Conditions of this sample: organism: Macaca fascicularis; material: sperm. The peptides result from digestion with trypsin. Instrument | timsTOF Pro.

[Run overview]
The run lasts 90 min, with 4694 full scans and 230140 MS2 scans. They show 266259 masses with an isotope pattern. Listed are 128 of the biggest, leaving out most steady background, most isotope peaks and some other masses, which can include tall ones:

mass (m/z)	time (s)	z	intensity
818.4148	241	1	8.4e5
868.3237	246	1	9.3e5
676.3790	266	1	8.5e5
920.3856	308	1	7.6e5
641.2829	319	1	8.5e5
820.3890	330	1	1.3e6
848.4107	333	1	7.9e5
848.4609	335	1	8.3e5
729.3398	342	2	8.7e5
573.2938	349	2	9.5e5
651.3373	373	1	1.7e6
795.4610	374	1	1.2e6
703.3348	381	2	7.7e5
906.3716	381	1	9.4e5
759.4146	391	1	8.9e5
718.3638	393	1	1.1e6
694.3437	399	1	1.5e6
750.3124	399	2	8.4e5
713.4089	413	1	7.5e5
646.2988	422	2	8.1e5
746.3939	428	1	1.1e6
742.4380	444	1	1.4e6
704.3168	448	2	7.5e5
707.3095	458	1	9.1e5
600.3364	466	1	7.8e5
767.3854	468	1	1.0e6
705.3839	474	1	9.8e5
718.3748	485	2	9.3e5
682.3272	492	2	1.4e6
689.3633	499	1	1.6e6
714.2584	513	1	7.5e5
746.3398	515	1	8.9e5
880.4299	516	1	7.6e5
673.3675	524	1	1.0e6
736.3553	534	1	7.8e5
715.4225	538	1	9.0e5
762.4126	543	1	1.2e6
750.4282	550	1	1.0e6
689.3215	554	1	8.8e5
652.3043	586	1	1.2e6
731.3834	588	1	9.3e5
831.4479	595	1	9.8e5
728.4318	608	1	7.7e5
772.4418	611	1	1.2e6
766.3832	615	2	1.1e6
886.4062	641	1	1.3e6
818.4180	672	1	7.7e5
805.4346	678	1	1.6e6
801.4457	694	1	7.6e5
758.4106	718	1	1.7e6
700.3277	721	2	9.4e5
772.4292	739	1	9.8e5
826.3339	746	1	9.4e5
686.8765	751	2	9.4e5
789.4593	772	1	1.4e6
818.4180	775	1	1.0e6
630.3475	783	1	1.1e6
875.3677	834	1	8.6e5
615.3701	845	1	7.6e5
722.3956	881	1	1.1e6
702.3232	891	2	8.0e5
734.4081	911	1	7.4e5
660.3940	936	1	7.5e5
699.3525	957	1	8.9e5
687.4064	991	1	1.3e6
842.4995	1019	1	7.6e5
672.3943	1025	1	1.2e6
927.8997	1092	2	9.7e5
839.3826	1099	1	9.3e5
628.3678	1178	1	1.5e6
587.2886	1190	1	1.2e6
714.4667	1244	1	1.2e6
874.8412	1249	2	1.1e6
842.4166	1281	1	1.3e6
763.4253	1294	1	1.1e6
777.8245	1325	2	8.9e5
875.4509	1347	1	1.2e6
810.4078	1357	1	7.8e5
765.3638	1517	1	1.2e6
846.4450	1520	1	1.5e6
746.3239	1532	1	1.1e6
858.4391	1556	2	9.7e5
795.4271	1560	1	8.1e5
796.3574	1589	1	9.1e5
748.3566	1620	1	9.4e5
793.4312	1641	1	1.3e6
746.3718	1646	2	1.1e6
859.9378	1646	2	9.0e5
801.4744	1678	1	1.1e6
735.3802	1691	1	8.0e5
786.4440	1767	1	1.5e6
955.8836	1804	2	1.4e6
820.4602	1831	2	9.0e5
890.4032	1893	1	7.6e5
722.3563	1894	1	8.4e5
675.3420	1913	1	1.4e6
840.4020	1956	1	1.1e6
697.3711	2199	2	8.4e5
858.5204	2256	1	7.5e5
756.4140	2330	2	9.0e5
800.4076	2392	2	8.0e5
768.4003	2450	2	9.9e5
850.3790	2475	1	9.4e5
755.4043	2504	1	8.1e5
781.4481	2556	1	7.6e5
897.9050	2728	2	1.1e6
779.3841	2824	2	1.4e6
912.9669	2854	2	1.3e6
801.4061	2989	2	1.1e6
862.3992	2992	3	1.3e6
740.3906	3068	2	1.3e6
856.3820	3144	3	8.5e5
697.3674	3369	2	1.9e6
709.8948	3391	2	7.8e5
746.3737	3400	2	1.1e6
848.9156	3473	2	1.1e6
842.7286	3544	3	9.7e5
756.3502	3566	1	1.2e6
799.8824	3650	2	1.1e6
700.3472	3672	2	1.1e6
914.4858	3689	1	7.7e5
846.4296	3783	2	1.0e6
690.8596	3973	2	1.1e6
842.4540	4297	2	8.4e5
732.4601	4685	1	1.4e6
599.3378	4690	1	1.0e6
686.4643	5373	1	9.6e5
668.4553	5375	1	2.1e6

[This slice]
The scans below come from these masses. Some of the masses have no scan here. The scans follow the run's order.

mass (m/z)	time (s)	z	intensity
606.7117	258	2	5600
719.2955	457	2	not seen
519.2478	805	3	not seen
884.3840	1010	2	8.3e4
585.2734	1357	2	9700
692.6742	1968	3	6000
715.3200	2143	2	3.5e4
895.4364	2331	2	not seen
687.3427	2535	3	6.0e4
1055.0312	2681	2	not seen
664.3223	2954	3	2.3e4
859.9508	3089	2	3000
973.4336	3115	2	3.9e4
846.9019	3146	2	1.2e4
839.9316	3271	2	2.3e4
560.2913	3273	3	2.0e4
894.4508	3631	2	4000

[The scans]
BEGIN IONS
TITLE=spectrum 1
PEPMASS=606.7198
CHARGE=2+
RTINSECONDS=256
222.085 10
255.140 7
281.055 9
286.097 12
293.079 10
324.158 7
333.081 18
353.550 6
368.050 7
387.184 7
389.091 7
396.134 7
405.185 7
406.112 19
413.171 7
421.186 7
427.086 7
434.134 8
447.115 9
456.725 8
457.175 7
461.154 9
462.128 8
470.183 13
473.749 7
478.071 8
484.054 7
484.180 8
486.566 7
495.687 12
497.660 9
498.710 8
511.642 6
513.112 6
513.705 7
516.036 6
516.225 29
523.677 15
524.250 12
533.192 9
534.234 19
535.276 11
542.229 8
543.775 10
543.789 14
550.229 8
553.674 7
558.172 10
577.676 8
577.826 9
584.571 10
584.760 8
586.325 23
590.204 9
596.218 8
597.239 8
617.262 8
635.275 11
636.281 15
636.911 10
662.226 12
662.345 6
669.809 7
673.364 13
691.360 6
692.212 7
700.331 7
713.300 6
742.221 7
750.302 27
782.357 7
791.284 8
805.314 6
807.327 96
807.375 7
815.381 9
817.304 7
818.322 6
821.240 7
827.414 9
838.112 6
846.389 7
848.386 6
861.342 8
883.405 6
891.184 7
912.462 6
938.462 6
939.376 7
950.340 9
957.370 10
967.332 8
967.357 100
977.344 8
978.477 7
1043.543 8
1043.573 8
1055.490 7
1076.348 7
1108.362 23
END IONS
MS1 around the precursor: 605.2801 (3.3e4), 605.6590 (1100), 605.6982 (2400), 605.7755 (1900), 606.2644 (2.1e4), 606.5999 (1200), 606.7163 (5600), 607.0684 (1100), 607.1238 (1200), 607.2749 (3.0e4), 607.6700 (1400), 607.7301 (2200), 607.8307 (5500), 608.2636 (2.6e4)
Candidates:
- NMC(+57.02)GDTEEEK (confidence 80%)
- anything else (confidence 20%)
Explained peaks:
m/z 333.081: int. C(+57.02)GD
m/z 387.184: y3-H2O+
m/z 389.091: b3-NH3+
m/z 406.112: b3+
m/z 484.180: y8++
m/z 516.225: y4-H2O+
m/z 534.234: y4+
m/z 617.262: y5-H2O+
m/z 635.275: y5+
m/z 750.302: y6+
m/z 807.327: y7+
m/z 950.340: y8-NH3+
m/z 967.357: y8+

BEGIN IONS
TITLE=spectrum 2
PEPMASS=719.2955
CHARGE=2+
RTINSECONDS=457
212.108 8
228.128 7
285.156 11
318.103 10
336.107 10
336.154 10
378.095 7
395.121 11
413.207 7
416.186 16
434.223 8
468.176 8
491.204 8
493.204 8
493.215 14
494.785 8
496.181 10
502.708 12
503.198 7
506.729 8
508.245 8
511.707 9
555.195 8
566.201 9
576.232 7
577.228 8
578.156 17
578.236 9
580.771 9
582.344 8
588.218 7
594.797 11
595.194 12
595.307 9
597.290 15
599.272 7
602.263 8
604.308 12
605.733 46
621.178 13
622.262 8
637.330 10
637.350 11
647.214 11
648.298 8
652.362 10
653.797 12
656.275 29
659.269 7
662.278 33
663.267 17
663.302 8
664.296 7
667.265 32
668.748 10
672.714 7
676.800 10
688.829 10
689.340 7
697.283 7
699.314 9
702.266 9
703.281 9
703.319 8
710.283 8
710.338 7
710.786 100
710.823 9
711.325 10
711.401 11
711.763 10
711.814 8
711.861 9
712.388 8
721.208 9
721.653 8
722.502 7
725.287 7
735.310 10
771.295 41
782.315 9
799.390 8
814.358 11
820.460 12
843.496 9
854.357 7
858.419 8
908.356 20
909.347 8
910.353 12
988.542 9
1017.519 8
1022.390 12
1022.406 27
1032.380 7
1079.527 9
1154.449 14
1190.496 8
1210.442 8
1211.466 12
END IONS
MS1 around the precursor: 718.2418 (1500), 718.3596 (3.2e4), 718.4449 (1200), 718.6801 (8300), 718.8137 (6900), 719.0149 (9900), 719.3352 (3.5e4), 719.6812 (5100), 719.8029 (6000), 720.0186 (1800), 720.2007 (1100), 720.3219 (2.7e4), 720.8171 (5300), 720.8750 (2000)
Candidates:
- NLGMNHDYGTC(+57.02)R (confidence 99%)
Explained peaks:
m/z 285.156: b3+
m/z 416.186: b4+
m/z 493.204: b9-NH3++
m/z 493.215: y4+
m/z 502.708: y8-H2O++
m/z 503.198: y8-NH3++
m/z 511.707: y8++
m/z 577.228: y9++
m/z 605.733: y10++
m/z 656.275: y5+
m/z 662.278: y11++
m/z 710.283: prec-H2O++
m/z 710.786: prec-NH3++
m/z 771.295: y6+
m/z 782.315: b7+
m/z 908.356: y7+
m/z 1022.406: y8+
m/z 1210.442: y10+

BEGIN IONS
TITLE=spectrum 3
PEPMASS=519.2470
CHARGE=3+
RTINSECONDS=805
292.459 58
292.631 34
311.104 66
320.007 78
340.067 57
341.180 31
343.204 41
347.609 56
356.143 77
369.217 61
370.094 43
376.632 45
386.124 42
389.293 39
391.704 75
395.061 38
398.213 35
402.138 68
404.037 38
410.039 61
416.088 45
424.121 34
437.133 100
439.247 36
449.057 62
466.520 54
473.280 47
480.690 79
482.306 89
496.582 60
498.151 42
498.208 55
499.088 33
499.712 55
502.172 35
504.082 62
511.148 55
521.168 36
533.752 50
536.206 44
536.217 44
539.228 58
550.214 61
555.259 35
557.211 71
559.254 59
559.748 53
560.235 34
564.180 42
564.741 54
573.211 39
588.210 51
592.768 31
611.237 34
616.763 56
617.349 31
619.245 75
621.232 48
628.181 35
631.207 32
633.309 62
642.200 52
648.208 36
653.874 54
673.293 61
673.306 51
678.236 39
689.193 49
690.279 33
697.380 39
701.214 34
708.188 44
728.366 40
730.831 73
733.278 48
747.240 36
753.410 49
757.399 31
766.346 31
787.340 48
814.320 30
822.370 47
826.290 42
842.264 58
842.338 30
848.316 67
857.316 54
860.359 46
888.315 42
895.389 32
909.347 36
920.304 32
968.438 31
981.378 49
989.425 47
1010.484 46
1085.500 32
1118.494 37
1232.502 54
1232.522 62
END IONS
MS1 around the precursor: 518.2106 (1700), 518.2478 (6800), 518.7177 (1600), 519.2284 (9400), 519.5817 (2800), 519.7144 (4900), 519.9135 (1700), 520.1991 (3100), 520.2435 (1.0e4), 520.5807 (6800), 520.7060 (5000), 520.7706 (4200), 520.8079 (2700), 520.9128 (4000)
Candidates:
- PLLDKEEEENPDK (confidence 30%)
- anything else (confidence 70%)
Explained peaks:
m/z 341.180: y3-H2O+
m/z 439.247: b4+
m/z 533.752: b9-NH3++
m/z 559.254: y9++
m/z 616.763: y10++
m/z 673.306: y11++
m/z 842.338: y7-H2O+
m/z 860.359: y7+
m/z 1232.522: y10+

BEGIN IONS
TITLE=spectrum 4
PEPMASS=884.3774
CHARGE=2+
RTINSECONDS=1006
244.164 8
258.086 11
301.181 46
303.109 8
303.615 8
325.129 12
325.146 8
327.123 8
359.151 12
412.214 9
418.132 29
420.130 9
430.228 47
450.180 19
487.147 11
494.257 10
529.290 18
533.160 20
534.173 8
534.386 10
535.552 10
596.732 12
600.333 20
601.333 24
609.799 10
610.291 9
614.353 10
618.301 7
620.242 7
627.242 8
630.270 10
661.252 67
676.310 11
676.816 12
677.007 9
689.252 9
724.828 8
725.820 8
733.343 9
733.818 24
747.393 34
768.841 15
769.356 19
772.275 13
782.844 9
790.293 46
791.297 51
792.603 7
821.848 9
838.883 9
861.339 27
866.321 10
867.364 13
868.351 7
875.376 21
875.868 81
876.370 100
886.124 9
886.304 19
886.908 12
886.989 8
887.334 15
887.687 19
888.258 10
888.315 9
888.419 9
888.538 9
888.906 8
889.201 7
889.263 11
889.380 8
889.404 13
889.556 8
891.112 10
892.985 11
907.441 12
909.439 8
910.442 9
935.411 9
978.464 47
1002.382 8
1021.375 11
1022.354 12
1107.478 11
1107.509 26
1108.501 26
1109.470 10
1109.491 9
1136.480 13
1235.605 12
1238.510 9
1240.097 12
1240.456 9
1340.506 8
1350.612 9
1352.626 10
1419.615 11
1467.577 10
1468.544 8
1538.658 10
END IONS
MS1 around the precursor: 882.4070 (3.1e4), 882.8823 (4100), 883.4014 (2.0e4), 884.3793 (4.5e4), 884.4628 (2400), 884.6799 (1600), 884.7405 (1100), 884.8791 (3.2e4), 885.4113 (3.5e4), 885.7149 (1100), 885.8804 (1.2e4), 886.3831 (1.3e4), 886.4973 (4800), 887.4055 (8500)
Candidates:
- C(+57.02)AADDKEAC(+57.02)FAVEGPK (confidence 99%)
Explained peaks:
m/z 244.164: y2+
m/z 301.181: y3+
m/z 303.109: b3+
m/z 359.151: int. DDK
m/z 412.214: y4-H2O+
m/z 418.132: b4+
m/z 430.228: y4+
m/z 450.180: int. AC(+57.02)FA
m/z 529.290: y5+
m/z 533.160: b5+
m/z 600.333: y6+
m/z 609.799: y11-NH3++
m/z 618.301: y11++
m/z 620.242: b11++
m/z 661.252: b6+
m/z 724.828: y13-NH3++
m/z 733.343: y13++
m/z 747.393: y7+
m/z 768.841: y14++
m/z 772.275: b7-H2O+
m/z 790.293: b7+
m/z 861.339: b8+
m/z 875.376: prec-H2O++
m/z 875.868: prec-NH3++
m/z 876.370: prec-NH3++ isotope
m/z 889.404: y8-H2O+
m/z 907.441: y8+
m/z 978.464: y9+
m/z 1021.375: b9+
m/z 1107.509: y10+
m/z 1235.605: y11+
m/z 1350.612: y12+
m/z 1467.577: b13+

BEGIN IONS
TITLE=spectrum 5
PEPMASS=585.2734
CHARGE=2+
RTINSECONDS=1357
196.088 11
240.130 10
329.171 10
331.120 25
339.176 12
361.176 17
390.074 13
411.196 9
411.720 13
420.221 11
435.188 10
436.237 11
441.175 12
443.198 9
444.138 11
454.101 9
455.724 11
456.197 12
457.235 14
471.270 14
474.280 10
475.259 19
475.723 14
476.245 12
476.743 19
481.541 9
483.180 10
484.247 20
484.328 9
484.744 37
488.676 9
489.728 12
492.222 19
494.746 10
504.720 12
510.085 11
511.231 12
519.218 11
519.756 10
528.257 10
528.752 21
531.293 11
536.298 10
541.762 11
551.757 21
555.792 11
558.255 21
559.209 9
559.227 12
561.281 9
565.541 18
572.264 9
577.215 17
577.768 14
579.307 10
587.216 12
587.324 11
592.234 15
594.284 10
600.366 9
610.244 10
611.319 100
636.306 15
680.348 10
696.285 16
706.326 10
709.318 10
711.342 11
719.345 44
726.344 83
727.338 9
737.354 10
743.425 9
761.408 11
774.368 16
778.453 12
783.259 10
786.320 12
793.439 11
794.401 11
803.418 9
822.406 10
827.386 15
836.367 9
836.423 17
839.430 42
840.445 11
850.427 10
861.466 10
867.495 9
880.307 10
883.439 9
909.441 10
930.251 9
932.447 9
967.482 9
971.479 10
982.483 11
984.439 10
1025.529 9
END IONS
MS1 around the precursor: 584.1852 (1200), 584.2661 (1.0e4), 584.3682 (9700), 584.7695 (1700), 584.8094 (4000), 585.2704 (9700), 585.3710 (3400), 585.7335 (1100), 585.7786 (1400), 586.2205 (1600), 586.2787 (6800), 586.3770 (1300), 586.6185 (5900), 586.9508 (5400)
Candidates:
- SDQIDHLADR (confidence 99%)
Explained peaks:
m/z 331.120: b3+
m/z 361.176: y3+
m/z 420.221: y7++
m/z 457.235: y4-NH3+
m/z 484.247: y8++
m/z 541.762: y9++
m/z 559.227: b5+
m/z 594.284: y5-NH3+
m/z 611.319: y5+
m/z 696.285: b6+
m/z 709.318: y6-NH3+
m/z 726.344: y6+
m/z 822.406: y7-NH3+
m/z 839.430: y7+
m/z 967.482: y8+

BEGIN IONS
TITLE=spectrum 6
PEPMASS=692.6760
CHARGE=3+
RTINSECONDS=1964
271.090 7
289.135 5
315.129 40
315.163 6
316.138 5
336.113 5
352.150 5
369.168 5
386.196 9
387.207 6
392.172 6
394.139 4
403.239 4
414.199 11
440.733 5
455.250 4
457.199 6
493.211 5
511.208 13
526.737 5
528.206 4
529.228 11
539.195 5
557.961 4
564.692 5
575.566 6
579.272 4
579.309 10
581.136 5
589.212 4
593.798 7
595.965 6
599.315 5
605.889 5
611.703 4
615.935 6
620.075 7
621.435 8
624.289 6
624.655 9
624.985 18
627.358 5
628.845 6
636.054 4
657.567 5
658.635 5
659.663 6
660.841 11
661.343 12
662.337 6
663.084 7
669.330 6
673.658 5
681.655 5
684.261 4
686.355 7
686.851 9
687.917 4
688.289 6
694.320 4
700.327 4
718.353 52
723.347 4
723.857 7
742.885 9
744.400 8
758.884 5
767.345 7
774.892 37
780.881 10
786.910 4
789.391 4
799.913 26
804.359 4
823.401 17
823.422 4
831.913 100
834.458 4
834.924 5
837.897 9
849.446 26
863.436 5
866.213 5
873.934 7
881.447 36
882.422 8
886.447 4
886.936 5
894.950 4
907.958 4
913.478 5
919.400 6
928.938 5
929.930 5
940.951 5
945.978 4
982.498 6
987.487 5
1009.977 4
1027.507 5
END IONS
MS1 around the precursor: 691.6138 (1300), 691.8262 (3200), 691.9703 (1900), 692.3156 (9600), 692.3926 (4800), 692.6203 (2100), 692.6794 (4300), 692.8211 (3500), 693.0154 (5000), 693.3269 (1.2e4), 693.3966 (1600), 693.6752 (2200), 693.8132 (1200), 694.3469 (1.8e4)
Candidates:
- ADQVNIDYLM(+15.99)NRPQNLR (confidence 99%)
Explained peaks:
m/z 315.129: b3+
m/z 414.199: b4+
m/z 440.733: y7-NH3++
m/z 457.199: int. DQVN
m/z 511.208: b5-NH3+
m/z 579.309: y9++
m/z 624.289: b6-NH3+
m/z 627.358: y5+
m/z 628.845: y10-CH4SO++
m/z 660.841: y10++
m/z 661.343: y10++ isotope
m/z 686.355: y11-CH4SO++
m/z 686.851: y11-CH4SO++ isotope
m/z 718.353: y11++
m/z 774.892: y12++
m/z 799.913: y13-CH4SO++
m/z 823.401: y13-NH3++
m/z 831.913: y13++
m/z 837.897: b14++
m/z 849.446: y14-CH4SO++
m/z 881.447: y14++
m/z 919.400: b8+
m/z 1027.507: y8-NH3+

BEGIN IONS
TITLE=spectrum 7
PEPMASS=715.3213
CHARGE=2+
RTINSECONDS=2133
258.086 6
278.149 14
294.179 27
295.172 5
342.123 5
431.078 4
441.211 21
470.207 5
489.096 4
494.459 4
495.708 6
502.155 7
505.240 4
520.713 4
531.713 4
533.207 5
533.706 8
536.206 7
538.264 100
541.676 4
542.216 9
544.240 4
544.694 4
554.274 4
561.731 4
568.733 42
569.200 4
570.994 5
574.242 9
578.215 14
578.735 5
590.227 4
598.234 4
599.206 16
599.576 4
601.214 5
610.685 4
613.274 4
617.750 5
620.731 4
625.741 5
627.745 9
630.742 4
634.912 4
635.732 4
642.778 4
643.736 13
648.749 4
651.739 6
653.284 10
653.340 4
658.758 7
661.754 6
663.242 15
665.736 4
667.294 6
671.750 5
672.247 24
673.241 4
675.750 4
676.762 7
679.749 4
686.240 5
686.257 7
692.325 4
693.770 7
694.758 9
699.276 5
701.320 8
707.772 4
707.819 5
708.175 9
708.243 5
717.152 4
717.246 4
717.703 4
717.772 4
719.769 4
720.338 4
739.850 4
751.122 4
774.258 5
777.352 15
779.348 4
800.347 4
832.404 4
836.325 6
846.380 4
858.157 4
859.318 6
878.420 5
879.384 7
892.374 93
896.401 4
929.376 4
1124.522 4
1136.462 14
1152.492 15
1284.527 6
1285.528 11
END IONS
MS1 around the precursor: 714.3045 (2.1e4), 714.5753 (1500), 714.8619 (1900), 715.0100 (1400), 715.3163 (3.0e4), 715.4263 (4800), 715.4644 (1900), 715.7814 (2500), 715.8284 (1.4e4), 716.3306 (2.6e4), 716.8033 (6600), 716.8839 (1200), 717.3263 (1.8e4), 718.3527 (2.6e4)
Candidates:
- PPVPC(+57.02)PEDPYMK (confidence 99%)
Explained peaks:
m/z 258.086: int. PC(+57.02)
m/z 278.149: y2+
m/z 294.179: b3+
m/z 342.123: int. PED
m/z 441.211: y3+
m/z 502.155: int. C(+57.02)PED
m/z 538.264: y4+
m/z 568.733: y9++
m/z 599.206: int. PC(+57.02)PED
m/z 653.284: y5+
m/z 777.352: b7+
m/z 879.384: y7+
m/z 892.374: b8+
m/z 1136.462: y9+
m/z 1152.492: b10+

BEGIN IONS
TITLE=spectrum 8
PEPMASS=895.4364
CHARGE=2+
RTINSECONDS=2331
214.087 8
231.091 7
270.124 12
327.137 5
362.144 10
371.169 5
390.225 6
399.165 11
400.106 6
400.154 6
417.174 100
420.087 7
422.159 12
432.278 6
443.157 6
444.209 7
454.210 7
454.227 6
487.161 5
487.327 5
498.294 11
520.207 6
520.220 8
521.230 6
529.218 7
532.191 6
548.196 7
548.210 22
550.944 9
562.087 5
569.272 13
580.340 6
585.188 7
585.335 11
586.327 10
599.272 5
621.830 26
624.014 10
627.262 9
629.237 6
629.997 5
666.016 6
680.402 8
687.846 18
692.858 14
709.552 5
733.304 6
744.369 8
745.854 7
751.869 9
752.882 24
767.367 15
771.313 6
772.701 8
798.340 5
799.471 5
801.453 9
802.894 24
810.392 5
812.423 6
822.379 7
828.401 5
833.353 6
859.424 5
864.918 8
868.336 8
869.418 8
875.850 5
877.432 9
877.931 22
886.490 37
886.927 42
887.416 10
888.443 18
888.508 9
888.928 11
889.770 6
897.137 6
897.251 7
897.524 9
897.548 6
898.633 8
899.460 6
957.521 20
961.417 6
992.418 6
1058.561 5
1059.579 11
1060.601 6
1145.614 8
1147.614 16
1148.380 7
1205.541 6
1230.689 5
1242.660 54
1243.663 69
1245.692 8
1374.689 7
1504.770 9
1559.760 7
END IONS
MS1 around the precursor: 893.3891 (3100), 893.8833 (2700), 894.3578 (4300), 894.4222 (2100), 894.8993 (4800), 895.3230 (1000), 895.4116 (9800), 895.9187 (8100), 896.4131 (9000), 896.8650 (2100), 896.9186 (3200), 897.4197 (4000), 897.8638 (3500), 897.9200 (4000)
Candidates:
- WTEMPSTASTLSTIHK (confidence 99%)
Explained peaks:
m/z 270.124: b2-H2O+
m/z 399.165: b3-H2O+
m/z 417.174: b3+
m/z 498.294: y4+
m/z 520.220: a4+
m/z 548.210: b4+
m/z 585.335: y5+
m/z 621.830: y12++
m/z 627.262: b5-H2O+
m/z 680.402: y6-H2O+
m/z 751.869: y14++
m/z 799.471: y7+
m/z 822.379: b15++
m/z 833.353: b7+
m/z 886.490: y8+
m/z 886.927: prec-NH3++
m/z 957.521: y9+
m/z 1058.561: y10+
m/z 1145.614: y11+
m/z 1205.541: b11+
m/z 1242.660: y12+
m/z 1243.663: y12+ isotope

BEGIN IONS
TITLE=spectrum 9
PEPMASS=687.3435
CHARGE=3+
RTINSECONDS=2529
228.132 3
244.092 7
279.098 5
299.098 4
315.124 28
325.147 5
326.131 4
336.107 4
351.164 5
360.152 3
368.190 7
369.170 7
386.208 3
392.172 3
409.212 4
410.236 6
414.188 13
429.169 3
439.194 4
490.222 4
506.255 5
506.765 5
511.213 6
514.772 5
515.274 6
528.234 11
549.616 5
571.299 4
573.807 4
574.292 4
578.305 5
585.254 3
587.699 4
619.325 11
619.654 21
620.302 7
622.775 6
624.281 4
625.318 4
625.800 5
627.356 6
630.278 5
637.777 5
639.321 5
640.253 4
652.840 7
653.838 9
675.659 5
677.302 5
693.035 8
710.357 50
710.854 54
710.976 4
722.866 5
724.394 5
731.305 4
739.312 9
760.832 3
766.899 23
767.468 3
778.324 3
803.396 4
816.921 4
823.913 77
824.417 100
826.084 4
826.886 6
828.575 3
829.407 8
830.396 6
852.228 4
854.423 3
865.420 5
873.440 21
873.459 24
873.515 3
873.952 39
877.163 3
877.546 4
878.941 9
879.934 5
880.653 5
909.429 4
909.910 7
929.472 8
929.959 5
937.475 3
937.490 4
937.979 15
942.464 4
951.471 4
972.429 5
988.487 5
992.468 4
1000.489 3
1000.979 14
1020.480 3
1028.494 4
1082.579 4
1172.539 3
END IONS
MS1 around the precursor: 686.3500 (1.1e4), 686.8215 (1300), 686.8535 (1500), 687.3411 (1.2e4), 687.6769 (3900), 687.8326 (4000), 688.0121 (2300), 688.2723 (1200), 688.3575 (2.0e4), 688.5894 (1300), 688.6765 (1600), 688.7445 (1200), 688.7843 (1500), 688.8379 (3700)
Against scan 6, the neutral mass is about 16.00 Da lighter. Shared peaks include that scan's b3+, b4+ and y5+. Shifted by that mass, divided by the ion's charge: that scan's y10++ to 652.840, y11++ to 710.357, y12++ to 766.899, y13++ to 823.913, y14++ to 873.459.
Candidates:
- ADQVNIDYLMNRPQNLR (confidence 99%)
Explained peaks:
m/z 315.124: b3+
m/z 414.188: b4+
m/z 506.255: y8-NH3++
m/z 511.213: b5-NH3+
m/z 514.772: y8++
m/z 515.274: int. LMNR
m/z 528.234: b5+
m/z 627.356: y5+
m/z 652.840: y10++
m/z 710.357: y11++
m/z 710.854: y11++ isotope
m/z 739.312: b7-NH3+
m/z 766.899: y12++
m/z 823.913: y13++
m/z 824.417: y13++ isotope
m/z 873.459: y14++
m/z 937.490: y15++

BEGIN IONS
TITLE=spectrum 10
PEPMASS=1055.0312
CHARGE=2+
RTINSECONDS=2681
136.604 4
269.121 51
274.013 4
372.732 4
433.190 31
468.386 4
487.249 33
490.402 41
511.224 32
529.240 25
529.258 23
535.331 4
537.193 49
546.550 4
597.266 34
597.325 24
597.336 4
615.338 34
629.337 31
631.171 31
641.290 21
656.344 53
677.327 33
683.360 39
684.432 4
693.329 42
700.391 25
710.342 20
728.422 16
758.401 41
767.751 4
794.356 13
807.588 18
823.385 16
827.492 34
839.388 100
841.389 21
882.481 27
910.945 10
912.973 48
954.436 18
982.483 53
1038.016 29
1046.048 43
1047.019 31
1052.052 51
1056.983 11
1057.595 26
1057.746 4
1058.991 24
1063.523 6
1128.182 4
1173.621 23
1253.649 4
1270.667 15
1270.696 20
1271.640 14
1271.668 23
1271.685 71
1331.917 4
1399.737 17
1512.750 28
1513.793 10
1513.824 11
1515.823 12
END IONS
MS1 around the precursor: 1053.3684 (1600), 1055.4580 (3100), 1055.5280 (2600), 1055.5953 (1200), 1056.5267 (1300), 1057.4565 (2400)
Candidates:
- ANTYFLEPNTMVLKPNEK (confidence 90%)
Explained peaks:
m/z 269.121: b3-H2O+
m/z 487.249: y4+
m/z 597.266: b5+
m/z 597.336: y5-H2O+
m/z 615.338: y5+
m/z 693.329: b6-NH3+
m/z 710.342: b6+
m/z 728.422: y6+
m/z 827.492: y7+
m/z 839.388: b7+
m/z 1046.048: prec-H2O++
m/z 1173.621: y10+
m/z 1253.649: y11-NH3+
m/z 1270.696: y11+
m/z 1399.737: y12+

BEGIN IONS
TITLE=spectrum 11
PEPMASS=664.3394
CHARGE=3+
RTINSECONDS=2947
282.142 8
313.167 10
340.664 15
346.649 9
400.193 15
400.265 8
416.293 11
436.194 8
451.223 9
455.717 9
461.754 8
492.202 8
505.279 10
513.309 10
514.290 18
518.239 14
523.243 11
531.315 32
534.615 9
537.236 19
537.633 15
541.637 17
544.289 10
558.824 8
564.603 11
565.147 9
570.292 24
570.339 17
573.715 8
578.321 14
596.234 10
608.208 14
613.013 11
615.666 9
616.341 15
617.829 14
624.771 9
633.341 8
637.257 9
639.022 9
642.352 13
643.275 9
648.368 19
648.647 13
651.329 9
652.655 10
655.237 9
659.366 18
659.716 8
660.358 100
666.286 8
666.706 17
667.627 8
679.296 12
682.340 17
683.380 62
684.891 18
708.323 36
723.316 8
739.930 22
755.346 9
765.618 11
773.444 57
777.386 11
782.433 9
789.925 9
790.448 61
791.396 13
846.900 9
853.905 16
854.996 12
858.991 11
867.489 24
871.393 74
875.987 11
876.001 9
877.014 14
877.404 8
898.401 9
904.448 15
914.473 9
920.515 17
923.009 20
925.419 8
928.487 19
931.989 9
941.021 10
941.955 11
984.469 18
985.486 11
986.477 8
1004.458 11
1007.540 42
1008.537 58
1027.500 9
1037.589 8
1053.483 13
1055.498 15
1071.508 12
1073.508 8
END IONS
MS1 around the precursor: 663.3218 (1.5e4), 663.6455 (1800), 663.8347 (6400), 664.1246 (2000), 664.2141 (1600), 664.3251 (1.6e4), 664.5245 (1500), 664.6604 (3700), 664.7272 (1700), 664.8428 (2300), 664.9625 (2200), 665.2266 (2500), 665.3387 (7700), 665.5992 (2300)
Candidates:
- ALEHQEYISFLEDLKR (confidence 99%)
Explained peaks:
m/z 416.293: y3+
m/z 436.194: b7++
m/z 451.223: b4+
m/z 513.309: y4-H2O+
m/z 514.290: y4-NH3+
m/z 531.315: y4+
m/z 633.341: y10-H2O++
m/z 642.352: y10++
m/z 660.358: y5+
m/z 708.323: b6+
m/z 773.444: y6+
m/z 871.393: b7+
m/z 920.515: y7+
m/z 984.469: b8+
m/z 1007.540: y8+
m/z 1053.483: b9-H2O+
m/z 1071.508: b9+

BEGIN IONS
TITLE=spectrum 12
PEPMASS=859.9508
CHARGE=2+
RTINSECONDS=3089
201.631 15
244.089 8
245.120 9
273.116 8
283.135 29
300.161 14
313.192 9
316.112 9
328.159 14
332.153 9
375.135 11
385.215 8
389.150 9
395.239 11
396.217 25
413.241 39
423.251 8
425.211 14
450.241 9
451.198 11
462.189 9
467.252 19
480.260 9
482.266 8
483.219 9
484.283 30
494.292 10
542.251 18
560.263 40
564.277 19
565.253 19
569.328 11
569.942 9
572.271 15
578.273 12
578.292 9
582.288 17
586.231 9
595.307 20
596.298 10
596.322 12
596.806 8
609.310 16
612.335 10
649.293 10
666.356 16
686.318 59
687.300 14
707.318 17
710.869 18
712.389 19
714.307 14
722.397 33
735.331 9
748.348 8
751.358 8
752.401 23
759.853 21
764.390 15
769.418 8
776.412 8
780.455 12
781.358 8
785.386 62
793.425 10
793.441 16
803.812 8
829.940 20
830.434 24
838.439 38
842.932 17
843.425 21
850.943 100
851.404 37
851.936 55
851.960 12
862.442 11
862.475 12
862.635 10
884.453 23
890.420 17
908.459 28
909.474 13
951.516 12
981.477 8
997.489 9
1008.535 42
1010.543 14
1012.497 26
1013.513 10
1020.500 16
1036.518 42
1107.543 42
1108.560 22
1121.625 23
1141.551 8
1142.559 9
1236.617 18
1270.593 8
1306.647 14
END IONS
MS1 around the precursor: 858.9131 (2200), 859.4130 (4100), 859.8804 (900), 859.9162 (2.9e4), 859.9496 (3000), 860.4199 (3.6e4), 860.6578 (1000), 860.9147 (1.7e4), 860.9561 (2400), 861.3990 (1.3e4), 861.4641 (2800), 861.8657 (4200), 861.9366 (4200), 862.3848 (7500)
Candidates:
- QK(+43.01)LAQAQDALDALYK (confidence 90%)
Explained peaks:
m/z 283.135: b2-NH3+
m/z 300.161: b2+
m/z 328.159: int. QAQ
m/z 395.239: b3-H2O+
m/z 396.217: b3-NH3+
m/z 413.241: b3+
m/z 423.251: y3+
m/z 467.252: b4-NH3+
m/z 484.283: b4+
m/z 494.292: y4+
m/z 595.307: b5-NH3+
m/z 609.310: y11-H2O++
m/z 612.335: b5+
m/z 666.356: b6-NH3+
m/z 722.397: y6+
m/z 776.412: y7-NH3+
m/z 793.425: b7-H2O+
m/z 793.441: y7+
m/z 850.943: prec-H2O++
m/z 908.459: y8+
m/z 997.489: b9+
m/z 1036.518: y9+
m/z 1107.543: y10+
m/z 1306.647: y12+

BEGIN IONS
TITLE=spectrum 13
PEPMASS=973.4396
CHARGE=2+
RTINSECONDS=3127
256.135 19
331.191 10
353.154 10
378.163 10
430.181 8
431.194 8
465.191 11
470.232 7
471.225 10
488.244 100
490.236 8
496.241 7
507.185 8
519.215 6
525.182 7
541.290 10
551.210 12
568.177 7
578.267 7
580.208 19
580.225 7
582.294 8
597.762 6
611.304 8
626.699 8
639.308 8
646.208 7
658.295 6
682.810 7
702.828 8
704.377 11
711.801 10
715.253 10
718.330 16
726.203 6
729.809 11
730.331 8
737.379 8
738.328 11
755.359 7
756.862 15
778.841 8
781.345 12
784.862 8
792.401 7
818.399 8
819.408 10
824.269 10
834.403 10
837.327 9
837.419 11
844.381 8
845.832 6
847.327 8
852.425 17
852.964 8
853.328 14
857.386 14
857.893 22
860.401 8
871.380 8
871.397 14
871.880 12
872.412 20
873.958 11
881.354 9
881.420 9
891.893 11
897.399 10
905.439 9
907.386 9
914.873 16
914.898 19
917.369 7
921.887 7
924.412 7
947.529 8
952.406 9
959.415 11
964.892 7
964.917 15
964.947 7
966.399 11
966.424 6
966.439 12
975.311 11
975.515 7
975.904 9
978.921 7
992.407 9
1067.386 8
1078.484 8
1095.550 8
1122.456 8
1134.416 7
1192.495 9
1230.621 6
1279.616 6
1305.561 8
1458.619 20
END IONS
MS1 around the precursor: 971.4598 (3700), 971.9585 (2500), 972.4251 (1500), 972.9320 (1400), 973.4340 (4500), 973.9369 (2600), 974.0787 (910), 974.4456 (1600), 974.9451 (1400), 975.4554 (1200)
Candidates:
- YDVSDSGQLEHVQPWSV (confidence 99%)
Explained peaks:
m/z 378.163: b3+
m/z 465.191: b4+
m/z 470.232: y4-H2O+
m/z 488.244: y4+
m/z 580.225: b5+
m/z 729.809: b13++
m/z 784.862: y14++
m/z 834.403: y15++
m/z 852.425: y7+
m/z 871.397: b15++
m/z 891.893: y16++
m/z 914.898: b16++
m/z 964.947: prec-NH3++
m/z 1279.616: y11+
m/z 1458.619: b13+

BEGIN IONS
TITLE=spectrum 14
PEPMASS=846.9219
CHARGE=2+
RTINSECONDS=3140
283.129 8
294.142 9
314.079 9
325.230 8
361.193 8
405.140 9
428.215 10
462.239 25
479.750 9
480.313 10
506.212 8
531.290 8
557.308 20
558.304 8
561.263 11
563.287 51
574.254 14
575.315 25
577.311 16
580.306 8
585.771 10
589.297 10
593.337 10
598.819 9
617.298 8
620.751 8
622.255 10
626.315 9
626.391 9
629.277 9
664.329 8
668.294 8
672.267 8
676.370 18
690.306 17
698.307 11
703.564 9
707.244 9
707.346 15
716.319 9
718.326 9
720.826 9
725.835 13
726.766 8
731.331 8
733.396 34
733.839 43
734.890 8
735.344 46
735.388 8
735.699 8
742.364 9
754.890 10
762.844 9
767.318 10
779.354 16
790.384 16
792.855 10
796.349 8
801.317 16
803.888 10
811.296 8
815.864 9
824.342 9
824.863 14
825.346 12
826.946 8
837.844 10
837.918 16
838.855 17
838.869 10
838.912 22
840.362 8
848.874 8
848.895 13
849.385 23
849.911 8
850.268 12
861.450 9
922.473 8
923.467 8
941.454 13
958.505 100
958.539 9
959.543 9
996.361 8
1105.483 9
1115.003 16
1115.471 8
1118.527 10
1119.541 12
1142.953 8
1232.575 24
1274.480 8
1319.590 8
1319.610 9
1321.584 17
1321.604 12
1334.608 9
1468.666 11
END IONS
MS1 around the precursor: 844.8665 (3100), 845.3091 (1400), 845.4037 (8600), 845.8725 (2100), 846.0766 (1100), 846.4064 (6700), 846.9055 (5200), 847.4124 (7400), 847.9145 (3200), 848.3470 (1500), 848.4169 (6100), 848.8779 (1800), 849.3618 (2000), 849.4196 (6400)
Candidates:
- ILFSNC(+57.02)PQGLTTWR (confidence 99%)
Explained peaks:
m/z 361.193: y2+
m/z 462.239: y3+
m/z 479.750: y8++
m/z 557.308: b5-H2O+
m/z 563.287: y4+
m/z 575.315: b5+
m/z 676.370: y5+
m/z 707.346: a6+
m/z 718.326: b6-NH3+
m/z 733.396: y6+
m/z 733.839: y12++
m/z 735.344: b6+
m/z 790.384: y13++
m/z 837.918: prec-H2O++
m/z 861.450: y7+
m/z 958.505: y8+
m/z 1118.527: y9+
m/z 1232.575: y10+
m/z 1319.610: y11+

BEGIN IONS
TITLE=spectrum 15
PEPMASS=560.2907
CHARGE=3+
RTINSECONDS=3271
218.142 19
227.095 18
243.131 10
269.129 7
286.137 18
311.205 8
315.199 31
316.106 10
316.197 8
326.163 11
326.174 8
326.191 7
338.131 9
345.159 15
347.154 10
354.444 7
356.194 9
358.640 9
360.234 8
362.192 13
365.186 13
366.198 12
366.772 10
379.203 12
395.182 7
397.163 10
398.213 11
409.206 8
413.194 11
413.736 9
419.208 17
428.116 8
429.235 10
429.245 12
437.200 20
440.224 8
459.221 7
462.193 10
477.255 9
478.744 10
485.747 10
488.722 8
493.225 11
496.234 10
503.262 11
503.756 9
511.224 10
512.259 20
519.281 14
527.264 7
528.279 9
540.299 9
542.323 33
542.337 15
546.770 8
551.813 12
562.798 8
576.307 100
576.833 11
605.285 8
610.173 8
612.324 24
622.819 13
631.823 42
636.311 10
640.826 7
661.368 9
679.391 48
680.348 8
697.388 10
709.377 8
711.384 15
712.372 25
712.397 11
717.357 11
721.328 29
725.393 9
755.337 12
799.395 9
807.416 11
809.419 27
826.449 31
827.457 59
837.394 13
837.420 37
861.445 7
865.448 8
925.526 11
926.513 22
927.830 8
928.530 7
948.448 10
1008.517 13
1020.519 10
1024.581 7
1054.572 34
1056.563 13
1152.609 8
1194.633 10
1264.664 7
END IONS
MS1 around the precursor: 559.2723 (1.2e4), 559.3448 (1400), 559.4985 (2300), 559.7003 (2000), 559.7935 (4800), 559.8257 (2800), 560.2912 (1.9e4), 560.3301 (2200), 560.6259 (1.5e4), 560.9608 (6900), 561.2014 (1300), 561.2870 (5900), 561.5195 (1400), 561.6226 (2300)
Candidates:
- DGLLEPEVFHLNPAK (confidence 99%)
Explained peaks:
m/z 286.137: b3+
m/z 315.199: y3+
m/z 413.736: y7++
m/z 429.245: y4+
m/z 512.259: int. FHLN
m/z 519.281: y9-NH3++
m/z 542.323: y5+
m/z 576.307: y10++
m/z 631.823: y11-H2O++
m/z 640.826: y11++
m/z 679.391: y6+
m/z 697.388: y12++
m/z 809.419: y7-NH3+
m/z 826.449: y7+
m/z 925.526: y8+
m/z 1054.572: y9+

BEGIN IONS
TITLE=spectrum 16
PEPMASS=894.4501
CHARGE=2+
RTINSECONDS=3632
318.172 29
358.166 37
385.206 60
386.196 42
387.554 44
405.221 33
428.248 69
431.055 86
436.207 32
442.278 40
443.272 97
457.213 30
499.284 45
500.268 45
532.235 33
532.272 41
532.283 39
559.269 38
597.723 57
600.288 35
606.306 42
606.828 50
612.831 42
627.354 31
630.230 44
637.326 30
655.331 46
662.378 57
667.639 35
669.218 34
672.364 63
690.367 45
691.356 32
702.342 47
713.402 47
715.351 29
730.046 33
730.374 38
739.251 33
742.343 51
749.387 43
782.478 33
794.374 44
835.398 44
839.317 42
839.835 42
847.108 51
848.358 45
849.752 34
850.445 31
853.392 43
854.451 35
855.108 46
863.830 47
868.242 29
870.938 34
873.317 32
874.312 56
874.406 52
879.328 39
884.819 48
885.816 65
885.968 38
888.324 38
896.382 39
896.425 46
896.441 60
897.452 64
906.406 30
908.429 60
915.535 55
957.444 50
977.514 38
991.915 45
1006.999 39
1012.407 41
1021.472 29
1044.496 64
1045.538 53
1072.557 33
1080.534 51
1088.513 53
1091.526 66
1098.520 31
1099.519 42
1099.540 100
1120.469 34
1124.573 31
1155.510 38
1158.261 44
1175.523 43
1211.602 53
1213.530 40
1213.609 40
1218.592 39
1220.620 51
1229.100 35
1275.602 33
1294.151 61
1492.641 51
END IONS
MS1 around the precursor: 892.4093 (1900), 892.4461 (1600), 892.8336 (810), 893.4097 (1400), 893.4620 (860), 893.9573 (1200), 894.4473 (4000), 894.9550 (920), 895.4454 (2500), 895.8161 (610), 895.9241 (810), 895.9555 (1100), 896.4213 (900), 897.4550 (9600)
Candidates:
- STAFGLLGMGPEGQPLGR (confidence 70%)
- anything else (confidence 30%)
Explained peaks:
m/z 606.306: y12++
m/z 627.354: y6+
m/z 662.378: a7+
m/z 672.364: b7-H2O+
m/z 690.367: b7+
m/z 691.356: y14++
m/z 1098.520: y11+
m/z 1099.519: y11+ isotope
m/z 1211.602: y12+

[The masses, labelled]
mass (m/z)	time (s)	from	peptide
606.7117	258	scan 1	NMC(+57.02)GDTEEEK (uncertain)
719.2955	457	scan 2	NLGMNHDYGTC(+57.02)R
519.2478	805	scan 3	PLLDKEEEENPDK (only a guess)
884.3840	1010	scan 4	C(+57.02)AADDKEAC(+57.02)FAVEGPK
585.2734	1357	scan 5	SDQIDHLADR
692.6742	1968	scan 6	ADQVNIDYLM(+15.99)NRPQNLR
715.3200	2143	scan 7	PPVPC(+57.02)PEDPYMK
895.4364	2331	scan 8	WTEMPSTASTLSTIHK
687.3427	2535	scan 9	ADQVNIDYLMNRPQNLR
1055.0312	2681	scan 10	ANTYFLEPNTMVLKPNEK
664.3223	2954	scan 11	ALEHQEYISFLEDLKR
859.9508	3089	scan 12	QK(+43.01)LAQAQDALDALYK
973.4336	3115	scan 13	YDVSDSGQLEHVQPWSV
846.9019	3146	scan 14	ILFSNC(+57.02)PQGLTTWR
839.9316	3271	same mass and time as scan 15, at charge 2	DGLLEPEVFHLNPAK
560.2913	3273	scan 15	DGLLEPEVFHLNPAK
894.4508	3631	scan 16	STAFGLLGMGPEGQPLGR (uncertain)